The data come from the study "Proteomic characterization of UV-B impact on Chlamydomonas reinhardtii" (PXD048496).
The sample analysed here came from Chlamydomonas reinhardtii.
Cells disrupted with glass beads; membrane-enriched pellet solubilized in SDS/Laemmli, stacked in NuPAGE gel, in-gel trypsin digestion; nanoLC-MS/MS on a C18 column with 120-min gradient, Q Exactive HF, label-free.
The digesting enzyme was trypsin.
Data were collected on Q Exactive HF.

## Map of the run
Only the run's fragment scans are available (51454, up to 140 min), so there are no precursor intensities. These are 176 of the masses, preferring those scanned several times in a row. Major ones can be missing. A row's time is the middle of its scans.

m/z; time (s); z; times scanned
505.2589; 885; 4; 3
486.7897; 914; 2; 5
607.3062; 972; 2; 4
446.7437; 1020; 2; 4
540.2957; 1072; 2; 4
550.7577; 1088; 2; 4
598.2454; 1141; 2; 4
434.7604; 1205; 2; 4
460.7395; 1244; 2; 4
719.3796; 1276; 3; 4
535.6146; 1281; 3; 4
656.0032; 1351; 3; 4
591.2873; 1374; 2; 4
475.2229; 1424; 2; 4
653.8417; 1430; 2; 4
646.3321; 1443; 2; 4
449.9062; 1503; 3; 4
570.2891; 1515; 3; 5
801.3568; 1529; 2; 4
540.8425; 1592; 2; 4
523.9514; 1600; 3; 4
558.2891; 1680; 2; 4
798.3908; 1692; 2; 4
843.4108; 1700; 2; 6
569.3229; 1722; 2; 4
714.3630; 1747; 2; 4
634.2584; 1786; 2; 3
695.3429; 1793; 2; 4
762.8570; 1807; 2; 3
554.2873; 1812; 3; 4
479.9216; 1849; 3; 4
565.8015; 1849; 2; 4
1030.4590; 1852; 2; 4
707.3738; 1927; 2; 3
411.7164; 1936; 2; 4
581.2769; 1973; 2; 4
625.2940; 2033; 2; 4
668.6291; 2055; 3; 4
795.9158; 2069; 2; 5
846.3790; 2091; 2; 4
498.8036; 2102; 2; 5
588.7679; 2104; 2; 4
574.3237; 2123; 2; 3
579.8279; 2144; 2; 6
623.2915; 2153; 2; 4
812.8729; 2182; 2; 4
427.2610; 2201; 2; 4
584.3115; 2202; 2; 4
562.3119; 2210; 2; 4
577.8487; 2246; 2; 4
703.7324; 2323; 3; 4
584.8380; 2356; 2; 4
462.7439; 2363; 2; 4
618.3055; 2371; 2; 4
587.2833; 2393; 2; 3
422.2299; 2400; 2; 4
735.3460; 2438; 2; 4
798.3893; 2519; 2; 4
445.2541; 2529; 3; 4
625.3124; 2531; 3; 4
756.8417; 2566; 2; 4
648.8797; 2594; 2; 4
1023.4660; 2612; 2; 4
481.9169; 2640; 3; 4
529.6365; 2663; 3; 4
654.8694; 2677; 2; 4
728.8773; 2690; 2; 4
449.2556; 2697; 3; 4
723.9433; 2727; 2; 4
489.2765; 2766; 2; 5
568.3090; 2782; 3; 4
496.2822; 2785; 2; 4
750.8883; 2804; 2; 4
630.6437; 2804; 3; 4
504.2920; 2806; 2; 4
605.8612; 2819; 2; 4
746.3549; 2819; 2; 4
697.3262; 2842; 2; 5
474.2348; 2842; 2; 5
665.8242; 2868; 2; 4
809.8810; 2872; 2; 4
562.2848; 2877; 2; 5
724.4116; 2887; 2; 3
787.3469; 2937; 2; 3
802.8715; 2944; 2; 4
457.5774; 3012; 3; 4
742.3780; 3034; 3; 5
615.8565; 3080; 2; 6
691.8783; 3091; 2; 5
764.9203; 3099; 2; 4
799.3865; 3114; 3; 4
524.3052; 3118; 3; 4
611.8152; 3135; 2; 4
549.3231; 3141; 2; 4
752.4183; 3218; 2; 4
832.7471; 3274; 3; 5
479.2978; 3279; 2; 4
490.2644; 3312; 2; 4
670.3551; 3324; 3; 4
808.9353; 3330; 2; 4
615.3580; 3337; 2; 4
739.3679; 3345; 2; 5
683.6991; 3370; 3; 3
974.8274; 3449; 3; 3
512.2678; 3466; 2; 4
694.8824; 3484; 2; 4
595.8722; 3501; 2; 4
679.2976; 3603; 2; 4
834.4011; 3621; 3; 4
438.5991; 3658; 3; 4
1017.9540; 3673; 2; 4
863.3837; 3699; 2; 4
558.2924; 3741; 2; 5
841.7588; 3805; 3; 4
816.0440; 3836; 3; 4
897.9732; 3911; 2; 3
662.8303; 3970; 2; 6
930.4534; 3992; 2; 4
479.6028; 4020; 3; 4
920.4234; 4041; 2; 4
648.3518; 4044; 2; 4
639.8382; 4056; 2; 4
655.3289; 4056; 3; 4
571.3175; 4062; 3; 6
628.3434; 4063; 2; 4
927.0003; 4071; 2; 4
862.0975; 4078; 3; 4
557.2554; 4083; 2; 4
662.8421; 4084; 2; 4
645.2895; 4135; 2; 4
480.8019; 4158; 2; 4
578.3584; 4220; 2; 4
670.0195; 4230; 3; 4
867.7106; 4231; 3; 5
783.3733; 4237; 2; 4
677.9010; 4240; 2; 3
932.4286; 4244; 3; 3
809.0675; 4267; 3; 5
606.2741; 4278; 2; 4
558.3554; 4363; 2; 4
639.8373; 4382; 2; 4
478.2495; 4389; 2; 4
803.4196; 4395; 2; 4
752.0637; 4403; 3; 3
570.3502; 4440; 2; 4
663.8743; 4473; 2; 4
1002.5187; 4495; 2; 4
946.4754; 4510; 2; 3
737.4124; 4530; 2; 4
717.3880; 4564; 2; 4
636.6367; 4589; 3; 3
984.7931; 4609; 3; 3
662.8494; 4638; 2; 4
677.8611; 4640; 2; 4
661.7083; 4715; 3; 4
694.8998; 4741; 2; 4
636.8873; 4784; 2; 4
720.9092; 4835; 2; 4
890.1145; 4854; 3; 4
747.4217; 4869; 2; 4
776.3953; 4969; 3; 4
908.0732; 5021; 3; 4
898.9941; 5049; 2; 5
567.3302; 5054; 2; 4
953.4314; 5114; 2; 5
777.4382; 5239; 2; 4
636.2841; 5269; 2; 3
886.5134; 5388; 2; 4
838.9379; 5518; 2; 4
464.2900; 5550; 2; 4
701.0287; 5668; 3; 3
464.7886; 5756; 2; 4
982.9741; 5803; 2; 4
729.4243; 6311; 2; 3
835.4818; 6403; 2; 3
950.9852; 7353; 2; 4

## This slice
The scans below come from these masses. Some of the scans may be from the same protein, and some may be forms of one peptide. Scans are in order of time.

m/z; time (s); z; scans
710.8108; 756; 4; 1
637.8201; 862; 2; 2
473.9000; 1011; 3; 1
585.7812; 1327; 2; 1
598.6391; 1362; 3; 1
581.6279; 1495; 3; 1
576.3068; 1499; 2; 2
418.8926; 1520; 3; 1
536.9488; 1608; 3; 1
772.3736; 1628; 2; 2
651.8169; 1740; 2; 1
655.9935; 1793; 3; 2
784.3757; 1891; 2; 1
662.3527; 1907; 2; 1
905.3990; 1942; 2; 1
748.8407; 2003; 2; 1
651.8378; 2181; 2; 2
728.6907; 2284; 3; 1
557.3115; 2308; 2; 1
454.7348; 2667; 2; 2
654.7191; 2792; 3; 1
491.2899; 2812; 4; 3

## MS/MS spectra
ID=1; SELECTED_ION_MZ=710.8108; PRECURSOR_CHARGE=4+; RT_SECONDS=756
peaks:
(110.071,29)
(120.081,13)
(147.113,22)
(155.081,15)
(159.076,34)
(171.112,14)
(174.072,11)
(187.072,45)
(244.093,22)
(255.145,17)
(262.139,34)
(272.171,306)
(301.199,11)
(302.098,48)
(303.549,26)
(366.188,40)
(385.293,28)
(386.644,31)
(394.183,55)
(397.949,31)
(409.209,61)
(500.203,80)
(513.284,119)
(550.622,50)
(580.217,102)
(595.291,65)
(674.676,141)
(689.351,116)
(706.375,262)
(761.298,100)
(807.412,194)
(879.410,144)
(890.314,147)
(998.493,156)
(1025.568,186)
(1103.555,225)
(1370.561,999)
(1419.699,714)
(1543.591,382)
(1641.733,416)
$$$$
What each peak is: y1 at 147.113, y2 at 262.139, y3 at 409.209, y6 at 706.375, y7 at 807.412, y10 at 1103.555, b5 at 394.183, b8 at 761.298, b14 at 1543.591, y6-NH3 at 689.351, a5 at 366.188, immonium H at 110.071, immonium F at 120.081
Peptide: GAGAHHDDEHEEEEHGPAQTPTVFDK
Posterior probability: 90%
From: Mitochondrial NADH:ubiquinone oxidoreductase 19 kDa subunit (CHLRE_02g100200v5, Q6QAY1)

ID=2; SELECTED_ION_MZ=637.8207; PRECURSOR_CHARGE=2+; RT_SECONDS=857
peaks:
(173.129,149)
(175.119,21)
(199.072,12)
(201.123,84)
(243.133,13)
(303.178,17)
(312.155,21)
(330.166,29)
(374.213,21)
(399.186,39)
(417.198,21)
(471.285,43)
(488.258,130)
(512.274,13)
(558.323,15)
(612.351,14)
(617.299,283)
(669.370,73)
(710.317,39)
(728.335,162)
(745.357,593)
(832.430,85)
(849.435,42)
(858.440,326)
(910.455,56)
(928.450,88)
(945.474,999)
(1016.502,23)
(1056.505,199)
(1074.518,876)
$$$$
What each peak is: y1 at 175.119, y2 at 303.178, y3 at 374.213, y4 at 488.258, y5 at 617.299, y6 at 745.357, y7 at 858.440, y8 at 945.474, y9 at 1074.518, b2 at 201.123, b3 at 330.166, b4 at 417.198, y6-NH3 at 728.335, y8-NH3 at 928.450, y9-H2O at 1056.505, b3-H2O at 312.155, b4-H2O at 399.186, b5-H2O at 512.274, a2 at 173.129, internal LE at 243.133
Peptide: SLESLQENAQR
Posterior probability: 99%
From: 60S ribosomal protein L13 (CHLRE_14g630100v5, A8IUV7)

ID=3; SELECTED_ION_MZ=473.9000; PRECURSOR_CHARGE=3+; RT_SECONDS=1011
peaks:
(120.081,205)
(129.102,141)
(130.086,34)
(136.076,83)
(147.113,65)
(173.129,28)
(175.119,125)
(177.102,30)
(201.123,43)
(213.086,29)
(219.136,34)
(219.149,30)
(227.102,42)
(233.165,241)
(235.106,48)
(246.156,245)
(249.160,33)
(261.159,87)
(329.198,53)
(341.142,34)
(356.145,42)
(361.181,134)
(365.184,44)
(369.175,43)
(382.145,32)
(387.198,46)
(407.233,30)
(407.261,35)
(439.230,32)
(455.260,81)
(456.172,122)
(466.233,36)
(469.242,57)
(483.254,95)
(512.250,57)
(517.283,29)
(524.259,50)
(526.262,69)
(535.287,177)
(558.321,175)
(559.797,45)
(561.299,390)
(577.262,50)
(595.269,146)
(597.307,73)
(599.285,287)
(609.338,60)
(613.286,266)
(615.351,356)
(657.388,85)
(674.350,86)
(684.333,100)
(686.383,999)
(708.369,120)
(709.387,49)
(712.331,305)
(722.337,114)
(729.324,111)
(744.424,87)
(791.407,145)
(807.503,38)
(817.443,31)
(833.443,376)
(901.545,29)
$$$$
What each peak is: y1 at 175.119, y2 at 246.156, y3 at 361.181, y5 at 561.299, y6 at 708.369, b5 at 469.242, b6 at 526.262, b8 at 712.331, b3-H2O²⁺ at 120.081, a8 at 684.333, internal PDGAD at 456.172
Peptide: AGKPDGADFSLDAR
Posterior probability: 99%
From: Uncharacterized protein (CHLRE_07g319300v5, A0A2K3DIY0)

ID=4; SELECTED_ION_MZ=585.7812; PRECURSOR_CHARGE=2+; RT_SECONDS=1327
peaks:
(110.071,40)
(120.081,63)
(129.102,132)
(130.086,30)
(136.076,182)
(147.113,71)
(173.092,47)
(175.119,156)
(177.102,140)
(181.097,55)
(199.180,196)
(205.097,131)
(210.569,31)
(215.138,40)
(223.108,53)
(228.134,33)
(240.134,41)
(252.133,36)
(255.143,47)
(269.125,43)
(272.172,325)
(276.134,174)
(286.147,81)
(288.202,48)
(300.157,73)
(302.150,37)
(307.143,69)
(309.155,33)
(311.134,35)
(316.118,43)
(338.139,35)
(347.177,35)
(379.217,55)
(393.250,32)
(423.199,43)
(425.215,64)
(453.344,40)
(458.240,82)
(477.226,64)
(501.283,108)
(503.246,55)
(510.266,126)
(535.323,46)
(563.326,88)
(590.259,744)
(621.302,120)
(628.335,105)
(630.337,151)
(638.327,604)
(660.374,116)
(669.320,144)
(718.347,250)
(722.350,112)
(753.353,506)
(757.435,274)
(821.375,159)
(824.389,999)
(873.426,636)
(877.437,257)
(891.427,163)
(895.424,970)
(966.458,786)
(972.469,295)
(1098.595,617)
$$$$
What each peak is: y1 at 175.119, y4 at 510.266, y5 at 638.327, y6 at 753.353, y7 at 824.389, y8 at 895.424, y9 at 966.458, b2 at 205.097, b3 at 276.134, y5-NH3 at 621.302, a2 at 177.102, immonium F at 120.081
Peptide: GFAAADQFTSR
Posterior probability: 99%
From: Uncharacterized protein (CHLRE_06g303700v5, A0A2K3DR63)

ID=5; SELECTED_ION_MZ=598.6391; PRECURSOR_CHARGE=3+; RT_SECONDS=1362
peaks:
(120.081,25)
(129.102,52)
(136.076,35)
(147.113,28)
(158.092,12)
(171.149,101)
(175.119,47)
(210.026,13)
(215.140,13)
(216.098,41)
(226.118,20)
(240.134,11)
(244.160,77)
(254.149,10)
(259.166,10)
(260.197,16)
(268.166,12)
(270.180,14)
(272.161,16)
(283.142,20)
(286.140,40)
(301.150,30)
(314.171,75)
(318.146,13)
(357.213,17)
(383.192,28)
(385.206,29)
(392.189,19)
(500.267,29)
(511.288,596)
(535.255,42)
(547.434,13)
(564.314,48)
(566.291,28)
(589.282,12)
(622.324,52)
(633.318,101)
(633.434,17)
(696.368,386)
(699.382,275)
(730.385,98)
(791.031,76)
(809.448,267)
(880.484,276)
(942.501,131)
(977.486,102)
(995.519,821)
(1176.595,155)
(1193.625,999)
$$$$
What each peak is: y1 at 175.119, b4 at 301.150, b14 at 1193.625, y1-NH3 at 158.092, b4-H2O at 283.142, b14-NH3 at 1176.595, internal SGA at 216.098
Peptide: GAATTAGANARPGPSGANPR
Posterior probability: 50%
From: Uncharacterized protein (CHLRE_17g715176v5, A0A2K3CPV5), if the peptide is right

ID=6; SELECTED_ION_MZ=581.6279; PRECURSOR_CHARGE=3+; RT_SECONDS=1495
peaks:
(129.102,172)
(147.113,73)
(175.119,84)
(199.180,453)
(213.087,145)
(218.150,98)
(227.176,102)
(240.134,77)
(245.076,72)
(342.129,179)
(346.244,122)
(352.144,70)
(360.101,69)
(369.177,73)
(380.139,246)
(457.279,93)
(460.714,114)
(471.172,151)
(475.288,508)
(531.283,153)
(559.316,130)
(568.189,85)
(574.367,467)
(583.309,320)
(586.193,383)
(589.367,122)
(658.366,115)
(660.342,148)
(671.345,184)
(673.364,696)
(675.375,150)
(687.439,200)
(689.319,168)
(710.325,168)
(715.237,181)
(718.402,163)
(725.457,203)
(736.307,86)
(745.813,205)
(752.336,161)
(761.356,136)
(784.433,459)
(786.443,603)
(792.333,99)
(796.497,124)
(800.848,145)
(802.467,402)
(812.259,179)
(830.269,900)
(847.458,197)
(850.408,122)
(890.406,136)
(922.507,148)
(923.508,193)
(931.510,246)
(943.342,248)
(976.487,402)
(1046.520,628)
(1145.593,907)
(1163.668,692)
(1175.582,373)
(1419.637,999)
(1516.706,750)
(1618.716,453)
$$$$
What each peak is: y1 at 147.113, y2 at 218.150, y3 at 346.244, y4 at 475.288, y6 at 687.439, y7 at 802.467, y8 at 931.510, y10 at 1175.582, y12 at 1419.637, y12²⁺ at 710.325, y13 at 1516.706, b2 at 227.176, y1-H2O at 129.102, y4-H2O at 457.279, a2 at 199.180, internal PDE at 342.129, internal PDEE at 471.172, internal PDEEDE at 715.237
Peptide: LIPDEEDEDLVEKAK
Posterior probability: 99%
From: Maintenance of Photosystem II under High light 2 C-terminal domain-containing protein (CHLRE_06g256250v5, A8HY43)

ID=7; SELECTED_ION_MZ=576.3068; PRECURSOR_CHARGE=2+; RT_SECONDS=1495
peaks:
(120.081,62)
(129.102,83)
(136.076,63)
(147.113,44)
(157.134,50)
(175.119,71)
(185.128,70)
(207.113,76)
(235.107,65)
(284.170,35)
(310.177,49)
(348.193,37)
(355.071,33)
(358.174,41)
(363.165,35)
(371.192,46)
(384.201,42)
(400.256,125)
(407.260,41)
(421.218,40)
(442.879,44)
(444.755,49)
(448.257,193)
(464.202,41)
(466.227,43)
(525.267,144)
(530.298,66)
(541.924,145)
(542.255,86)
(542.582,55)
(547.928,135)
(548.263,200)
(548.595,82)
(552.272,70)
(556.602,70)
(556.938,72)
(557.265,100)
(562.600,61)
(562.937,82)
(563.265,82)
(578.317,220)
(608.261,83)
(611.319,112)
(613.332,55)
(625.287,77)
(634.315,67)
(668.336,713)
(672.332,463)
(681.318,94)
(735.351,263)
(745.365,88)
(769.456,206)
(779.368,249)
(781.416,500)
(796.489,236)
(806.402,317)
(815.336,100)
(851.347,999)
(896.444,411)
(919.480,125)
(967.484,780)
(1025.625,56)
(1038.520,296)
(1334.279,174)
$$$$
What each peak is: y1 at 175.119, y5 at 611.319, y6 at 668.336, y7 at 781.416, y8 at 896.444, y9 at 967.484, y10 at 1038.520, b2 at 185.128, b4 at 371.192, a2 at 157.134, immonium F at 120.081
Peptide: LAADIGSTTFR
Posterior probability: 99%
From: Glycoside hydrolase (CHLRE_03g171050v5, A0A2K3DX29)

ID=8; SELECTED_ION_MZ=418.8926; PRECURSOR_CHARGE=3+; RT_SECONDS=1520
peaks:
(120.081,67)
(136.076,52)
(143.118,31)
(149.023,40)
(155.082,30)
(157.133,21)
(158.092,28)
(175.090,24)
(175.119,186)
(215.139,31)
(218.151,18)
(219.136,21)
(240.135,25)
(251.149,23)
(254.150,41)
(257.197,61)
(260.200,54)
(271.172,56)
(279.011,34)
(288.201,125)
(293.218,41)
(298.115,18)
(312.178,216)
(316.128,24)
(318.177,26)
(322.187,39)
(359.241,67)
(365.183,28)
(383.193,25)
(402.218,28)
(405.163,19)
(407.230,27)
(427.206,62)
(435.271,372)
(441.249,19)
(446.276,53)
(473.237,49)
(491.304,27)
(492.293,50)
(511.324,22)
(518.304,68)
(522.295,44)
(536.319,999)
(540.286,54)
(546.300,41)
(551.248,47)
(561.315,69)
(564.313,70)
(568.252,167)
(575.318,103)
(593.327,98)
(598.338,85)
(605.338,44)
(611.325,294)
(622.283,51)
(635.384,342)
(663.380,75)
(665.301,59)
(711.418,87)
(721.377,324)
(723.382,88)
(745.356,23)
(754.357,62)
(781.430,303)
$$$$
What each peak is: y1 at 175.119, y2 at 312.178, y3 at 427.206, y4 at 540.286, y5 at 611.325, y7 at 781.430, y1-NH3 at 158.092, a2 at 175.090
Peptide: MAASLGIAIDHR
Posterior probability: 99%
From: 60S ribosomal protein L13 (CHLRE_14g630100v5, A8IUV7)

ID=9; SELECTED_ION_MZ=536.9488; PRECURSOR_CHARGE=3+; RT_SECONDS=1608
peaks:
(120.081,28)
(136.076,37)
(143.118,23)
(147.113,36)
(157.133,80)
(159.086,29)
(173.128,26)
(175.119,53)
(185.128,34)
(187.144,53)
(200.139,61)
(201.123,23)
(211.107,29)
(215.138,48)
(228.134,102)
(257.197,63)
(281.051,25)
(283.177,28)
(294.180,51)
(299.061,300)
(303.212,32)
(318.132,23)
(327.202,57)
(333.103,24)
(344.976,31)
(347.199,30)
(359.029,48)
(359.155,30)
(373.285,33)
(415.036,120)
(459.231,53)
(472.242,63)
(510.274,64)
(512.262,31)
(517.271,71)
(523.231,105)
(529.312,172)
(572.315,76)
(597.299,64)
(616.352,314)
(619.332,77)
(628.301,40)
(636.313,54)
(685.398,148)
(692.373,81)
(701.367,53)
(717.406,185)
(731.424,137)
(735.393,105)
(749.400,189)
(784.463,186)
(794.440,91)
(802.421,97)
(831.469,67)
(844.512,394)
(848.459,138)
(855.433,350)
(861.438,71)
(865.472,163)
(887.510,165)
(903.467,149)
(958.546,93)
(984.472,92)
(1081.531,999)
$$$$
What each peak is: y1 at 175.119, y2 at 303.212, y4 at 529.312, y5 at 692.373, y6 at 855.433, y7 at 984.472, y8 at 1081.531, b2 at 185.128, a2 at 157.133, immonium Y at 136.076
Peptide: AITLEPEYYPEKR
Posterior probability: 99%
From: Uncharacterized protein (CHLRE_07g319300v5, A0A2K3DIY0)

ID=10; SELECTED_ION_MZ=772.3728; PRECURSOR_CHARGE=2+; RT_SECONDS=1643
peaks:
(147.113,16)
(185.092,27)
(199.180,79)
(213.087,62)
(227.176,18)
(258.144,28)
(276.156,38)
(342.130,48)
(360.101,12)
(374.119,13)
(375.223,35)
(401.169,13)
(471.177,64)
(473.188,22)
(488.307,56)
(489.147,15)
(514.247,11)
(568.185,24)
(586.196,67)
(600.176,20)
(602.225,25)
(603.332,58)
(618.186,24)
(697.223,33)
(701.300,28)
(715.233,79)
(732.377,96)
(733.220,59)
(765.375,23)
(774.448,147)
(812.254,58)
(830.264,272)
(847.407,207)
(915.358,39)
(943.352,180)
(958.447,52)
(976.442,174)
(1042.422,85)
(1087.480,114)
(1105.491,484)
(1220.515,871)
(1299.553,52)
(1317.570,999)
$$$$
Relative to scan 6, this peptide measures about 199.13 Da lighter. The peaks in common include that scan's b2 and y1. Moved by the same mass: scan 6's y4 to 276.156 (y2 here), y6 to 488.307 (y4 here), y7 to 603.332 (y5 here), y8 to 732.377 (y6 here), y10 to 976.442 (y8 here).
What each peak is: y1 at 147.113, y2 at 276.156, y3 at 375.223, y4 at 488.307, y5 at 603.332, y6 at 732.377, y7 at 847.407, y8 at 976.442, y9 at 1105.491, y10 at 1220.515, y11 at 1317.570, b2 at 227.176, y2-H2O at 258.144, y9-H2O at 1087.480, y11-H2O at 1299.553, a2 at 199.180, internal PD-CO at 185.092, internal PD at 213.087, internal PDE at 342.130, internal DED at 360.101, internal DEE at 374.119, internal DEDL at 473.188, internal DEED at 489.147, internal PDEED at 586.196
Peptide: LIPDEEDEDLVEK
Posterior probability: 99%
From: Maintenance of Photosystem II under High light 2 C-terminal domain-containing protein (CHLRE_06g256250v5, A8HY43)

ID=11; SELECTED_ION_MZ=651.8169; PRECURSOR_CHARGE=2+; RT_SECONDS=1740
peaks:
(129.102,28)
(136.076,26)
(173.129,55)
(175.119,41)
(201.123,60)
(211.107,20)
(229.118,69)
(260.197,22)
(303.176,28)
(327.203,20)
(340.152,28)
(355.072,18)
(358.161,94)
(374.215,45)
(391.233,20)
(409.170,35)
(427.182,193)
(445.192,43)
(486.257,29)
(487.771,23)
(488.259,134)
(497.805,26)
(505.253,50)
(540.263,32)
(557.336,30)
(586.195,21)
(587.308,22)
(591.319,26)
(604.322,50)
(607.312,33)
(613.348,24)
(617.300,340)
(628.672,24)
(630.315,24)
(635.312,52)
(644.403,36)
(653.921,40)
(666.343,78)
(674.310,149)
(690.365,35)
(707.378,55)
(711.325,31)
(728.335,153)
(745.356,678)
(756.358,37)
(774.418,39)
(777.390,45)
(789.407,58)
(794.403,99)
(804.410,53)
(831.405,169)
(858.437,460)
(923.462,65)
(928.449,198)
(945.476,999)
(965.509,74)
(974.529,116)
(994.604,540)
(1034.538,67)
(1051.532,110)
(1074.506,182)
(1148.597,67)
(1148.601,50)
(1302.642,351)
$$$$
Relative to scan 2, this peptide measures about 27.99 Da heavier. The peaks in common include scan 2's y2, y3, y4, y5, y6, y7, y8 and y9. Moved by the same mass: that scan's b2 to 229.118, b3 to 358.161, b4 to 445.192.
What each peak is: y1 at 175.119, y2 at 303.176, y3 at 374.215, y4 at 488.259, y5 at 617.300, y6 at 745.356, y7 at 858.437, y8 at 945.476, y9 at 1074.506, b2 at 229.118, b3 at 358.161, b4 at 445.192, y6-NH3 at 728.335, y8-NH3 at 928.449, b2-H2O at 211.107, b3-H2O at 340.152, b4-H2O at 427.182, b5-H2O at 540.263, a2 at 201.123
Peptide: [Formyl]-SLESLQENAQR
Posterior probability: 85%
From: 60S ribosomal protein L13 (CHLRE_14g630100v5, A8IUV7)

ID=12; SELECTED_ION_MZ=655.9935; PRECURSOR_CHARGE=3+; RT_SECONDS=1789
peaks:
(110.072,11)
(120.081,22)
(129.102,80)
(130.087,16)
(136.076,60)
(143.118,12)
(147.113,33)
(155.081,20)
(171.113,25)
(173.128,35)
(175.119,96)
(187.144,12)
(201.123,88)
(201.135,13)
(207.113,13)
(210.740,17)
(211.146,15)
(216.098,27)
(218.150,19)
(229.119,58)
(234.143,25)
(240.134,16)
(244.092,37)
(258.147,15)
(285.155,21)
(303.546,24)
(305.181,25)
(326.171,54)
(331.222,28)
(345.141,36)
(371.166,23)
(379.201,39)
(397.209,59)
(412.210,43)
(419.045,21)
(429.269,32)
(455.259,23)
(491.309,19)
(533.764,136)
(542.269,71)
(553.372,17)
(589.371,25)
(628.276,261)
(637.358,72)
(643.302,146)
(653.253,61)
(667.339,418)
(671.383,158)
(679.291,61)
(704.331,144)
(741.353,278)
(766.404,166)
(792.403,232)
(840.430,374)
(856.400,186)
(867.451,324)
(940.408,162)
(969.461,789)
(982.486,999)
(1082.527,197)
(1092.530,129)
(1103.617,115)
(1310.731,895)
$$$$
What each peak is: y1 at 147.113, y2 at 234.143, y3 at 305.181, y5 at 628.276, y6 at 741.353, y7 at 840.430, y8 at 969.461, y9²⁺ at 533.764, b7 at 643.302, y1-H2O at 129.102, y1-NH3 at 130.087, y7-NH3²⁺ at 412.210, internal PEV at 326.171, immonium Y at 136.076
Peptide: AAKDEAGLGSPEVLC[Carbamidomethyl]YASK
Posterior probability: 99%
From: Uncharacterized protein (CHLRE_07g319300v5, A0A2K3DIY0)

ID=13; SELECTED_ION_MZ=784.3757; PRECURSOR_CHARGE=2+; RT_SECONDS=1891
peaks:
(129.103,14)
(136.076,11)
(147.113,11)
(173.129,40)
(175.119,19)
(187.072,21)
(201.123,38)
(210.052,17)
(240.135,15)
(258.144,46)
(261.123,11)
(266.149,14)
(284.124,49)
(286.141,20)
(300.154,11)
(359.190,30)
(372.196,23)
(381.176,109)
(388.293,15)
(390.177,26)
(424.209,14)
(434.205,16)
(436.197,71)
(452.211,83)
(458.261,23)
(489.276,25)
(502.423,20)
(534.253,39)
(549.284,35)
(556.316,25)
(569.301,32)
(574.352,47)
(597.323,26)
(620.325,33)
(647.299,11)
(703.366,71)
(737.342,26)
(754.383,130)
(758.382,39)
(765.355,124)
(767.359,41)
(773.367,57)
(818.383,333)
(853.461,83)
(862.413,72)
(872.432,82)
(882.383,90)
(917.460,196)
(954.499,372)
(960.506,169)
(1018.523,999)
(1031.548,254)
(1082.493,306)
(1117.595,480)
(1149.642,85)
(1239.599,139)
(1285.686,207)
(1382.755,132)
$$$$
What each peak is: y1 at 175.119, y4 at 436.197, y5 at 549.284, y6 at 620.325, y7 at 767.359, y8 at 882.383, y10 at 1082.493, b2 at 201.123, b3 at 258.144, y8-CH4SO at 818.383, y12-NH3²⁺ at 647.299, b3-H2O at 240.135, b6-H2O at 569.301, a2 at 173.129
Peptide: SLGEVTVDM[Oxidation]AIGGM[Oxidation]R
Posterior probability: 90%
From: Citrate synthase (CHLRE_12g514750v5, A8JHC9)

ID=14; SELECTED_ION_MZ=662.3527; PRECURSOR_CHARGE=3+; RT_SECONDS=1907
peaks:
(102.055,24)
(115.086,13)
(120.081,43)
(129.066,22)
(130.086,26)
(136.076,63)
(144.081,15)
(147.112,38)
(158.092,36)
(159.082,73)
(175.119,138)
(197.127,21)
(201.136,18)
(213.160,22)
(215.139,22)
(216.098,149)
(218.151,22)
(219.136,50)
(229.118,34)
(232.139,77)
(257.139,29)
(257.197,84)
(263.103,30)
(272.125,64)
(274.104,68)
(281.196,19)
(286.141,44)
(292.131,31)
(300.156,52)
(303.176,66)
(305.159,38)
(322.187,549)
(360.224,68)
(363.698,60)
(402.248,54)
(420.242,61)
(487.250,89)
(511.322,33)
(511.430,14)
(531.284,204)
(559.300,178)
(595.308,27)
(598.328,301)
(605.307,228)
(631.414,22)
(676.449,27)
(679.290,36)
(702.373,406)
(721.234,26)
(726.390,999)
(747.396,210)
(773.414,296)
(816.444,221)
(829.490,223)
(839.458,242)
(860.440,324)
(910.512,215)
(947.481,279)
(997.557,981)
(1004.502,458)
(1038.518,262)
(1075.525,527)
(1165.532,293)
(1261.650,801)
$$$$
What each peak is: y1 at 175.119, y2 at 232.139, y3 at 303.176, y4 at 402.248, y5 at 531.284, y7 at 773.414, y8 at 860.440, y9 at 947.481, y10 at 1004.502, y11 at 1075.525, b5 at 598.328, b6 at 726.390, b6²⁺ at 363.698, b7 at 839.458, b7²⁺ at 420.242, b8 at 910.512, y1-NH3 at 158.092, y5-H2O²⁺ at 257.139, b2-NH3²⁺ at 120.081, internal AG at 129.066, internal VI at 213.160, internal AGS at 216.098, internal EV at 229.118, internal EVA at 300.156, immonium E at 102.055
Peptide: RVINDQLAAGSSLEEVAGR
Posterior probability: 99%
From: Uncharacterized protein (CHLRE_07g319300v5, A0A2K3DIY0)

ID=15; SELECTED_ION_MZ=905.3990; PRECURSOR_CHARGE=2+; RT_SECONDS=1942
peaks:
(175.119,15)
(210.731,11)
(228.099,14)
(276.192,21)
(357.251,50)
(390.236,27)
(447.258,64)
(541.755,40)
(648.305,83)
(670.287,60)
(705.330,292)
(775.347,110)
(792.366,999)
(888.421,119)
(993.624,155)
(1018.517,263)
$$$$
What each peak is: no assignments
Peptide: none found

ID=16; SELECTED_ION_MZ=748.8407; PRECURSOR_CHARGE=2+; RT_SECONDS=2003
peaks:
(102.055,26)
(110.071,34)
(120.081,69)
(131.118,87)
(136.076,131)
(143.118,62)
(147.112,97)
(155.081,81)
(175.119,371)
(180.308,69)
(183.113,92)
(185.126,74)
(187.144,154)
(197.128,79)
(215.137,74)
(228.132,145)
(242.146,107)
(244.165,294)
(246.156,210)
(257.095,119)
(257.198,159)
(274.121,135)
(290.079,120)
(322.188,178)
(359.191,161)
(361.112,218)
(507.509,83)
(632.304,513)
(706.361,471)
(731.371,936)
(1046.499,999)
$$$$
What each peak is: y1 at 147.112, y2 at 244.165, y3 at 359.191, y5 at 632.304, y6 at 731.371, b2 at 274.121, immonium E at 102.055, immonium Y at 136.076
Peptide: IC[Carbamidomethyl]EAYEVLC[Carbamidomethyl]DPK
Posterior probability: 99%
From: Uncharacterized protein (CHLRE_12g511050v5, A8IKR9)

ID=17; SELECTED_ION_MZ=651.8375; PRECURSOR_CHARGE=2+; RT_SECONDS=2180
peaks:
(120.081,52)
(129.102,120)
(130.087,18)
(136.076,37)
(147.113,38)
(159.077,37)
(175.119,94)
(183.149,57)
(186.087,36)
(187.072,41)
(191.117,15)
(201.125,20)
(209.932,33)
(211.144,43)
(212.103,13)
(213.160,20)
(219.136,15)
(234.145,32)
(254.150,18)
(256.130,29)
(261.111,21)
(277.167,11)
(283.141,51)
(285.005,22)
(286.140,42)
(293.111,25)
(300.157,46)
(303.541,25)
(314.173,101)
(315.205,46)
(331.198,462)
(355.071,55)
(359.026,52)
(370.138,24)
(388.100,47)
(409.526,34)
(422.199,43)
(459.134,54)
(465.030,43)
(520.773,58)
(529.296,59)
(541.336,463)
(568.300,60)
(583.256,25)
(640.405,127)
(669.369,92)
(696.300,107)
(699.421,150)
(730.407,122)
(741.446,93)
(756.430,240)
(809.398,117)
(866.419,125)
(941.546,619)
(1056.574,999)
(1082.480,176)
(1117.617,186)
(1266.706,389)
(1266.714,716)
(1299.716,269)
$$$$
What each peak is: y1 at 147.113, y2 at 234.145, y3 at 331.198, y5 at 541.336, y6 at 640.405, y7 at 741.446, b2 at 187.072, y1-H2O at 129.102, y1-NH3 at 130.087, y3-NH3 at 314.173, a2 at 159.077, internal AGG at 186.087, immonium F at 120.081
Peptide: DAGGNFTVPLPSK
Posterior probability: 99%
From: Uncharacterized protein (CHLRE_07g319300v5, A0A2K3DIY0)

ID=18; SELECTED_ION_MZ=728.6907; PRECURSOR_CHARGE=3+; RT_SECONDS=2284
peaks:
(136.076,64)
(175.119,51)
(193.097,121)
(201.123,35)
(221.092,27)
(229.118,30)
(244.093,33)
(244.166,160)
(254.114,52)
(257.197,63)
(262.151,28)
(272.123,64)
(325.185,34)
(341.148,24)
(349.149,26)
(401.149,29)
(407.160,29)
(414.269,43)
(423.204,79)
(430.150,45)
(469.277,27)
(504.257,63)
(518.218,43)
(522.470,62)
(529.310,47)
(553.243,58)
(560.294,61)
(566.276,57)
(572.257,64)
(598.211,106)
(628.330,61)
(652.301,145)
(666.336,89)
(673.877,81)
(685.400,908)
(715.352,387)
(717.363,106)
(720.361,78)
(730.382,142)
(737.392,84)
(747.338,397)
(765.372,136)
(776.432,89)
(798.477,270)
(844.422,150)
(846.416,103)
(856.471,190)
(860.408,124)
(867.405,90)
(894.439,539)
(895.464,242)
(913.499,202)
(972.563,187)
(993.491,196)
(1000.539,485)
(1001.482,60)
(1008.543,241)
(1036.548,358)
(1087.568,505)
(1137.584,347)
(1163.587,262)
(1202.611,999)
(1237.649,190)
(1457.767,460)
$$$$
What each peak is: y2 at 244.166, y4 at 414.269, y7 at 737.392, y9 at 895.464, y10 at 1008.543, y11 at 1137.584, b2 at 221.092, b3 at 349.149, y7-NH3 at 720.361, y11-H2O²⁺ at 560.294, a2 at 193.097, immonium Y at 136.076
Peptide: GYQDEGQGLVELGTAHDAVPK
Posterior probability: 90%
From: Putative aquaporin (CHLRE_12g549300v5, Q5VLJ9)

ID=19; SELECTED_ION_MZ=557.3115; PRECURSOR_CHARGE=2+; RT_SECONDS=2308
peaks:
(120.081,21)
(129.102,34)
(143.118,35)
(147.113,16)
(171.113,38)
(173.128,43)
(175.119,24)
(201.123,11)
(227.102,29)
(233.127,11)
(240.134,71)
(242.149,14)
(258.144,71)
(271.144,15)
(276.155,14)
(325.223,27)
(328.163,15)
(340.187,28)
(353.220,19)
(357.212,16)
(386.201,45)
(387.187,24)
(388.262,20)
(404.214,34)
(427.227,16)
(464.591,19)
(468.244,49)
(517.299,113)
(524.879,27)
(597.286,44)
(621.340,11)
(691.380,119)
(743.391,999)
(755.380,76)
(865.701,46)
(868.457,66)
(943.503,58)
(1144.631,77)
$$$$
What each peak is: y1 at 147.113, y2 at 276.155, y3 at 404.214, y4 at 517.299, y6 at 743.391, y8 at 943.503, b2 at 171.113, b3 at 258.144, y1-H2O at 129.102, y3-H2O at 386.201, y3-NH3 at 387.187, b3-H2O at 240.134, b4-H2O at 353.220, a2 at 143.118, internal LS-CO at 173.128, internal LS at 201.123, internal PE at 227.102, internal LQ at 242.149, internal IPE at 340.187, internal PELQ at 468.244, internal PELQE at 597.286
Peptide: GLSIPELQEK
Posterior probability: 99%
From: Citrate synthase (CHLRE_12g514750v5, A8JHC9)

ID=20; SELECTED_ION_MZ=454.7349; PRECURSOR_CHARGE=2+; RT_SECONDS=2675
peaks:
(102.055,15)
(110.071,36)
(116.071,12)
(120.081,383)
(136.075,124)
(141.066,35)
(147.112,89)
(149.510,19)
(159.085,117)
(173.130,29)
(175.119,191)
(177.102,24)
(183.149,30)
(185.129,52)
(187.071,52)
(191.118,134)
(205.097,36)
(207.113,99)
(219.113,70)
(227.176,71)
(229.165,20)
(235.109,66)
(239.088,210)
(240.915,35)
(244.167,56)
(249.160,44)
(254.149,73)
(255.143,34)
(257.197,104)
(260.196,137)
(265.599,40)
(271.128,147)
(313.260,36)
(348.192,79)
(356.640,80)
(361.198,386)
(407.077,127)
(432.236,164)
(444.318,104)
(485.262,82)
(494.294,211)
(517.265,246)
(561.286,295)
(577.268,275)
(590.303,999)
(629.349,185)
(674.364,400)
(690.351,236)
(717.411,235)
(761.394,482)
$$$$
What each peak is: y1 at 175.119, y3 at 432.236, y5 at 674.364, y6 at 761.394, b2 at 235.109, b3 at 348.192, a2 at 207.113, immonium E at 102.055, immonium F at 120.081
Peptide: FSIEWAR
Posterior probability: 98%
From: Glycoside hydrolase (CHLRE_03g171050v5, A0A2K3DX29)

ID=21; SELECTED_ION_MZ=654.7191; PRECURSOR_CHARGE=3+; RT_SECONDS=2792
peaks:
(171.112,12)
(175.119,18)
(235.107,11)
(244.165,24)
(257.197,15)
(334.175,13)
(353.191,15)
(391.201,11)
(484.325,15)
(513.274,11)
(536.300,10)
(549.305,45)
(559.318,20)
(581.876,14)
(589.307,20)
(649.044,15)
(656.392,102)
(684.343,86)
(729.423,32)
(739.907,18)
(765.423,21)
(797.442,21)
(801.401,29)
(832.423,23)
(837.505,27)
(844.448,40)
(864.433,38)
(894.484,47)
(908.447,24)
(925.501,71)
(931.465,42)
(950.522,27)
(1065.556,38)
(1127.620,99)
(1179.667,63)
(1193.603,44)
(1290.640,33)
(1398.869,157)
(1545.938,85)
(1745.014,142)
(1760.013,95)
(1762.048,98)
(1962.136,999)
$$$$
What each peak is: y1 at 175.119, y4 at 484.325, y11²⁺ at 581.876, y16 at 1762.048, y13-NH3 at 1398.869, y14-NH3 at 1545.938, y15-NH3²⁺ at 837.505, precursor-NH3³⁺ at 649.044, precursor at 1962.136
Peptide: AEAQFPRPAAGLLRPIVR
Posterior probability: 60%
From: 60S ribosomal protein L13 (CHLRE_14g630100v5, A8IUV7), if the peptide is right

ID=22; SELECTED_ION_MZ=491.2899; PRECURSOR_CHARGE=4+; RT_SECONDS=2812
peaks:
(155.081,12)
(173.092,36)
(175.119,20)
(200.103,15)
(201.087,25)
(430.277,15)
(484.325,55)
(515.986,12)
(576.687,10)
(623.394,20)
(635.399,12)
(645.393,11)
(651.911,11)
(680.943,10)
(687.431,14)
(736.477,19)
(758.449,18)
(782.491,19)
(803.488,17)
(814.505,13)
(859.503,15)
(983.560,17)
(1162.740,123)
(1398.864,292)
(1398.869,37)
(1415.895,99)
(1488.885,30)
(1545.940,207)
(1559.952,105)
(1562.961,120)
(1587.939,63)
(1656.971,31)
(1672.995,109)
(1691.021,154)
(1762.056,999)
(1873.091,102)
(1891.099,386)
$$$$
What each peak is: y1 at 175.119, y4 at 484.325, y11 at 1162.740, y13 at 1415.895, y14 at 1562.961, y15 at 1691.021, y16 at 1762.056, y17 at 1891.099, b2 at 201.087, y5-NH3 at 623.394, y6-NH3 at 736.477, y13-NH3 at 1398.869, y14-NH3 at 1545.940, y17-H2O at 1873.091, a2 at 173.092, internal AQ at 200.103
Peptide: AEAQFPRPAAGLLRPIVR
Posterior probability: 90%
From: 60S ribosomal protein L13 (CHLRE_14g630100v5, A8IUV7)

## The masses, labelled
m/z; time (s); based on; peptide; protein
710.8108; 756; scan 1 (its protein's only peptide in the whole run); GAGAHHDDEHEEEEHGPAQTPTVFDK; Mitochondrial NADH:ubiquinone oxidoreductase 19 kDa subunit (Q6QAY1) (rests on one peptide)
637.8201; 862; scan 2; SLESLQENAQR; 60S ribosomal protein L13 (A8IUV7)
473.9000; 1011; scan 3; AGKPDGADFSLDAR; Uncharacterized protein (A0A2K3DIY0)
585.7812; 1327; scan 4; GFAAADQFTSR; Uncharacterized protein (A0A2K3DR63)
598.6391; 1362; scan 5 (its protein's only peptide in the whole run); GAATTAGANARPGPSGANPR (uncertain); Uncharacterized protein (A0A2K3CPV5), if the peptide is right (rests on one peptide)
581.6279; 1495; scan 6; LIPDEEDEDLVEKAK; Maintenance of Photosystem II under High light 2 C-terminal domain-containing protein (A8HY43)
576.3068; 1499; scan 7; LAADIGSTTFR; Glycoside hydrolase (A0A2K3DX29)
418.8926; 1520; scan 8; MAASLGIAIDHR; 60S ribosomal protein L13 (A8IUV7)
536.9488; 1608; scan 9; AITLEPEYYPEKR; Uncharacterized protein (A0A2K3DIY0)
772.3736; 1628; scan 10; LIPDEEDEDLVEK; Maintenance of Photosystem II under High light 2 C-terminal domain-containing protein (A8HY43)
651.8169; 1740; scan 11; [Formyl]-SLESLQENAQR; 60S ribosomal protein L13 (A8IUV7)
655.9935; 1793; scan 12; AAKDEAGLGSPEVLC[Carbamidomethyl]YASK; Uncharacterized protein (A0A2K3DIY0)
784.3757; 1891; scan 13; SLGEVTVDM[Oxidation]AIGGM[Oxidation]R; Citrate synthase (A8JHC9)
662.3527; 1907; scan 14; RVINDQLAAGSSLEEVAGR; Uncharacterized protein (A0A2K3DIY0)
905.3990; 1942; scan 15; not assigned; -
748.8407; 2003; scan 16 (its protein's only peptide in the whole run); IC[Carbamidomethyl]EAYEVLC[Carbamidomethyl]DPK; Uncharacterized protein (A8IKR9) (rests on one peptide)
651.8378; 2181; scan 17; DAGGNFTVPLPSK; Uncharacterized protein (A0A2K3DIY0)
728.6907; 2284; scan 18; GYQDEGQGLVELGTAHDAVPK; Putative aquaporin (Q5VLJ9)
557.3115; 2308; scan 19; GLSIPELQEK; Citrate synthase (A8JHC9)
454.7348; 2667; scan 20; FSIEWAR; Glycoside hydrolase (A0A2K3DX29)
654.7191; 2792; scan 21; AEAQFPRPAAGLLRPIVR (uncertain); 60S ribosomal protein L13 (A8IUV7), if the peptide is right
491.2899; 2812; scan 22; AEAQFPRPAAGLLRPIVR; 60S ribosomal protein L13 (A8IUV7)

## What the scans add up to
- Scans 2, 8, 11 and 22: 3 peptides of 60S ribosomal protein L13 (CHLRE_14g630100v5, A8IUV7). These scans cover residues 42-59, 89-100 and 105-115 of its 218 residues. Scan 21 may belong here too.
- Scans 3, 9, 12, 14 and 17: 5 peptides of Uncharacterized protein (CHLRE_07g319300v5, A0A2K3DIY0). These scans cover residues 330-362, 582-594, 801-813 and 1404-1422 of its 1522 residues.
- Scans 6 and 10: 2 peptides of Maintenance of Photosystem II under High light 2 C-terminal domain-containing protein (CHLRE_06g256250v5, A8HY43). These scans cover residues 51-65 of its 196 residues.
- Scans 7 and 20: 2 peptides of Glycoside hydrolase (CHLRE_03g171050v5, A0A2K3DX29). These scans cover residues 82-99 of its 508 residues.
- Scans 13 and 19: 2 peptides of Citrate synthase (CHLRE_12g514750v5, A8JHC9). These scans cover residues 63-77 and 99-108 of its 469 residues.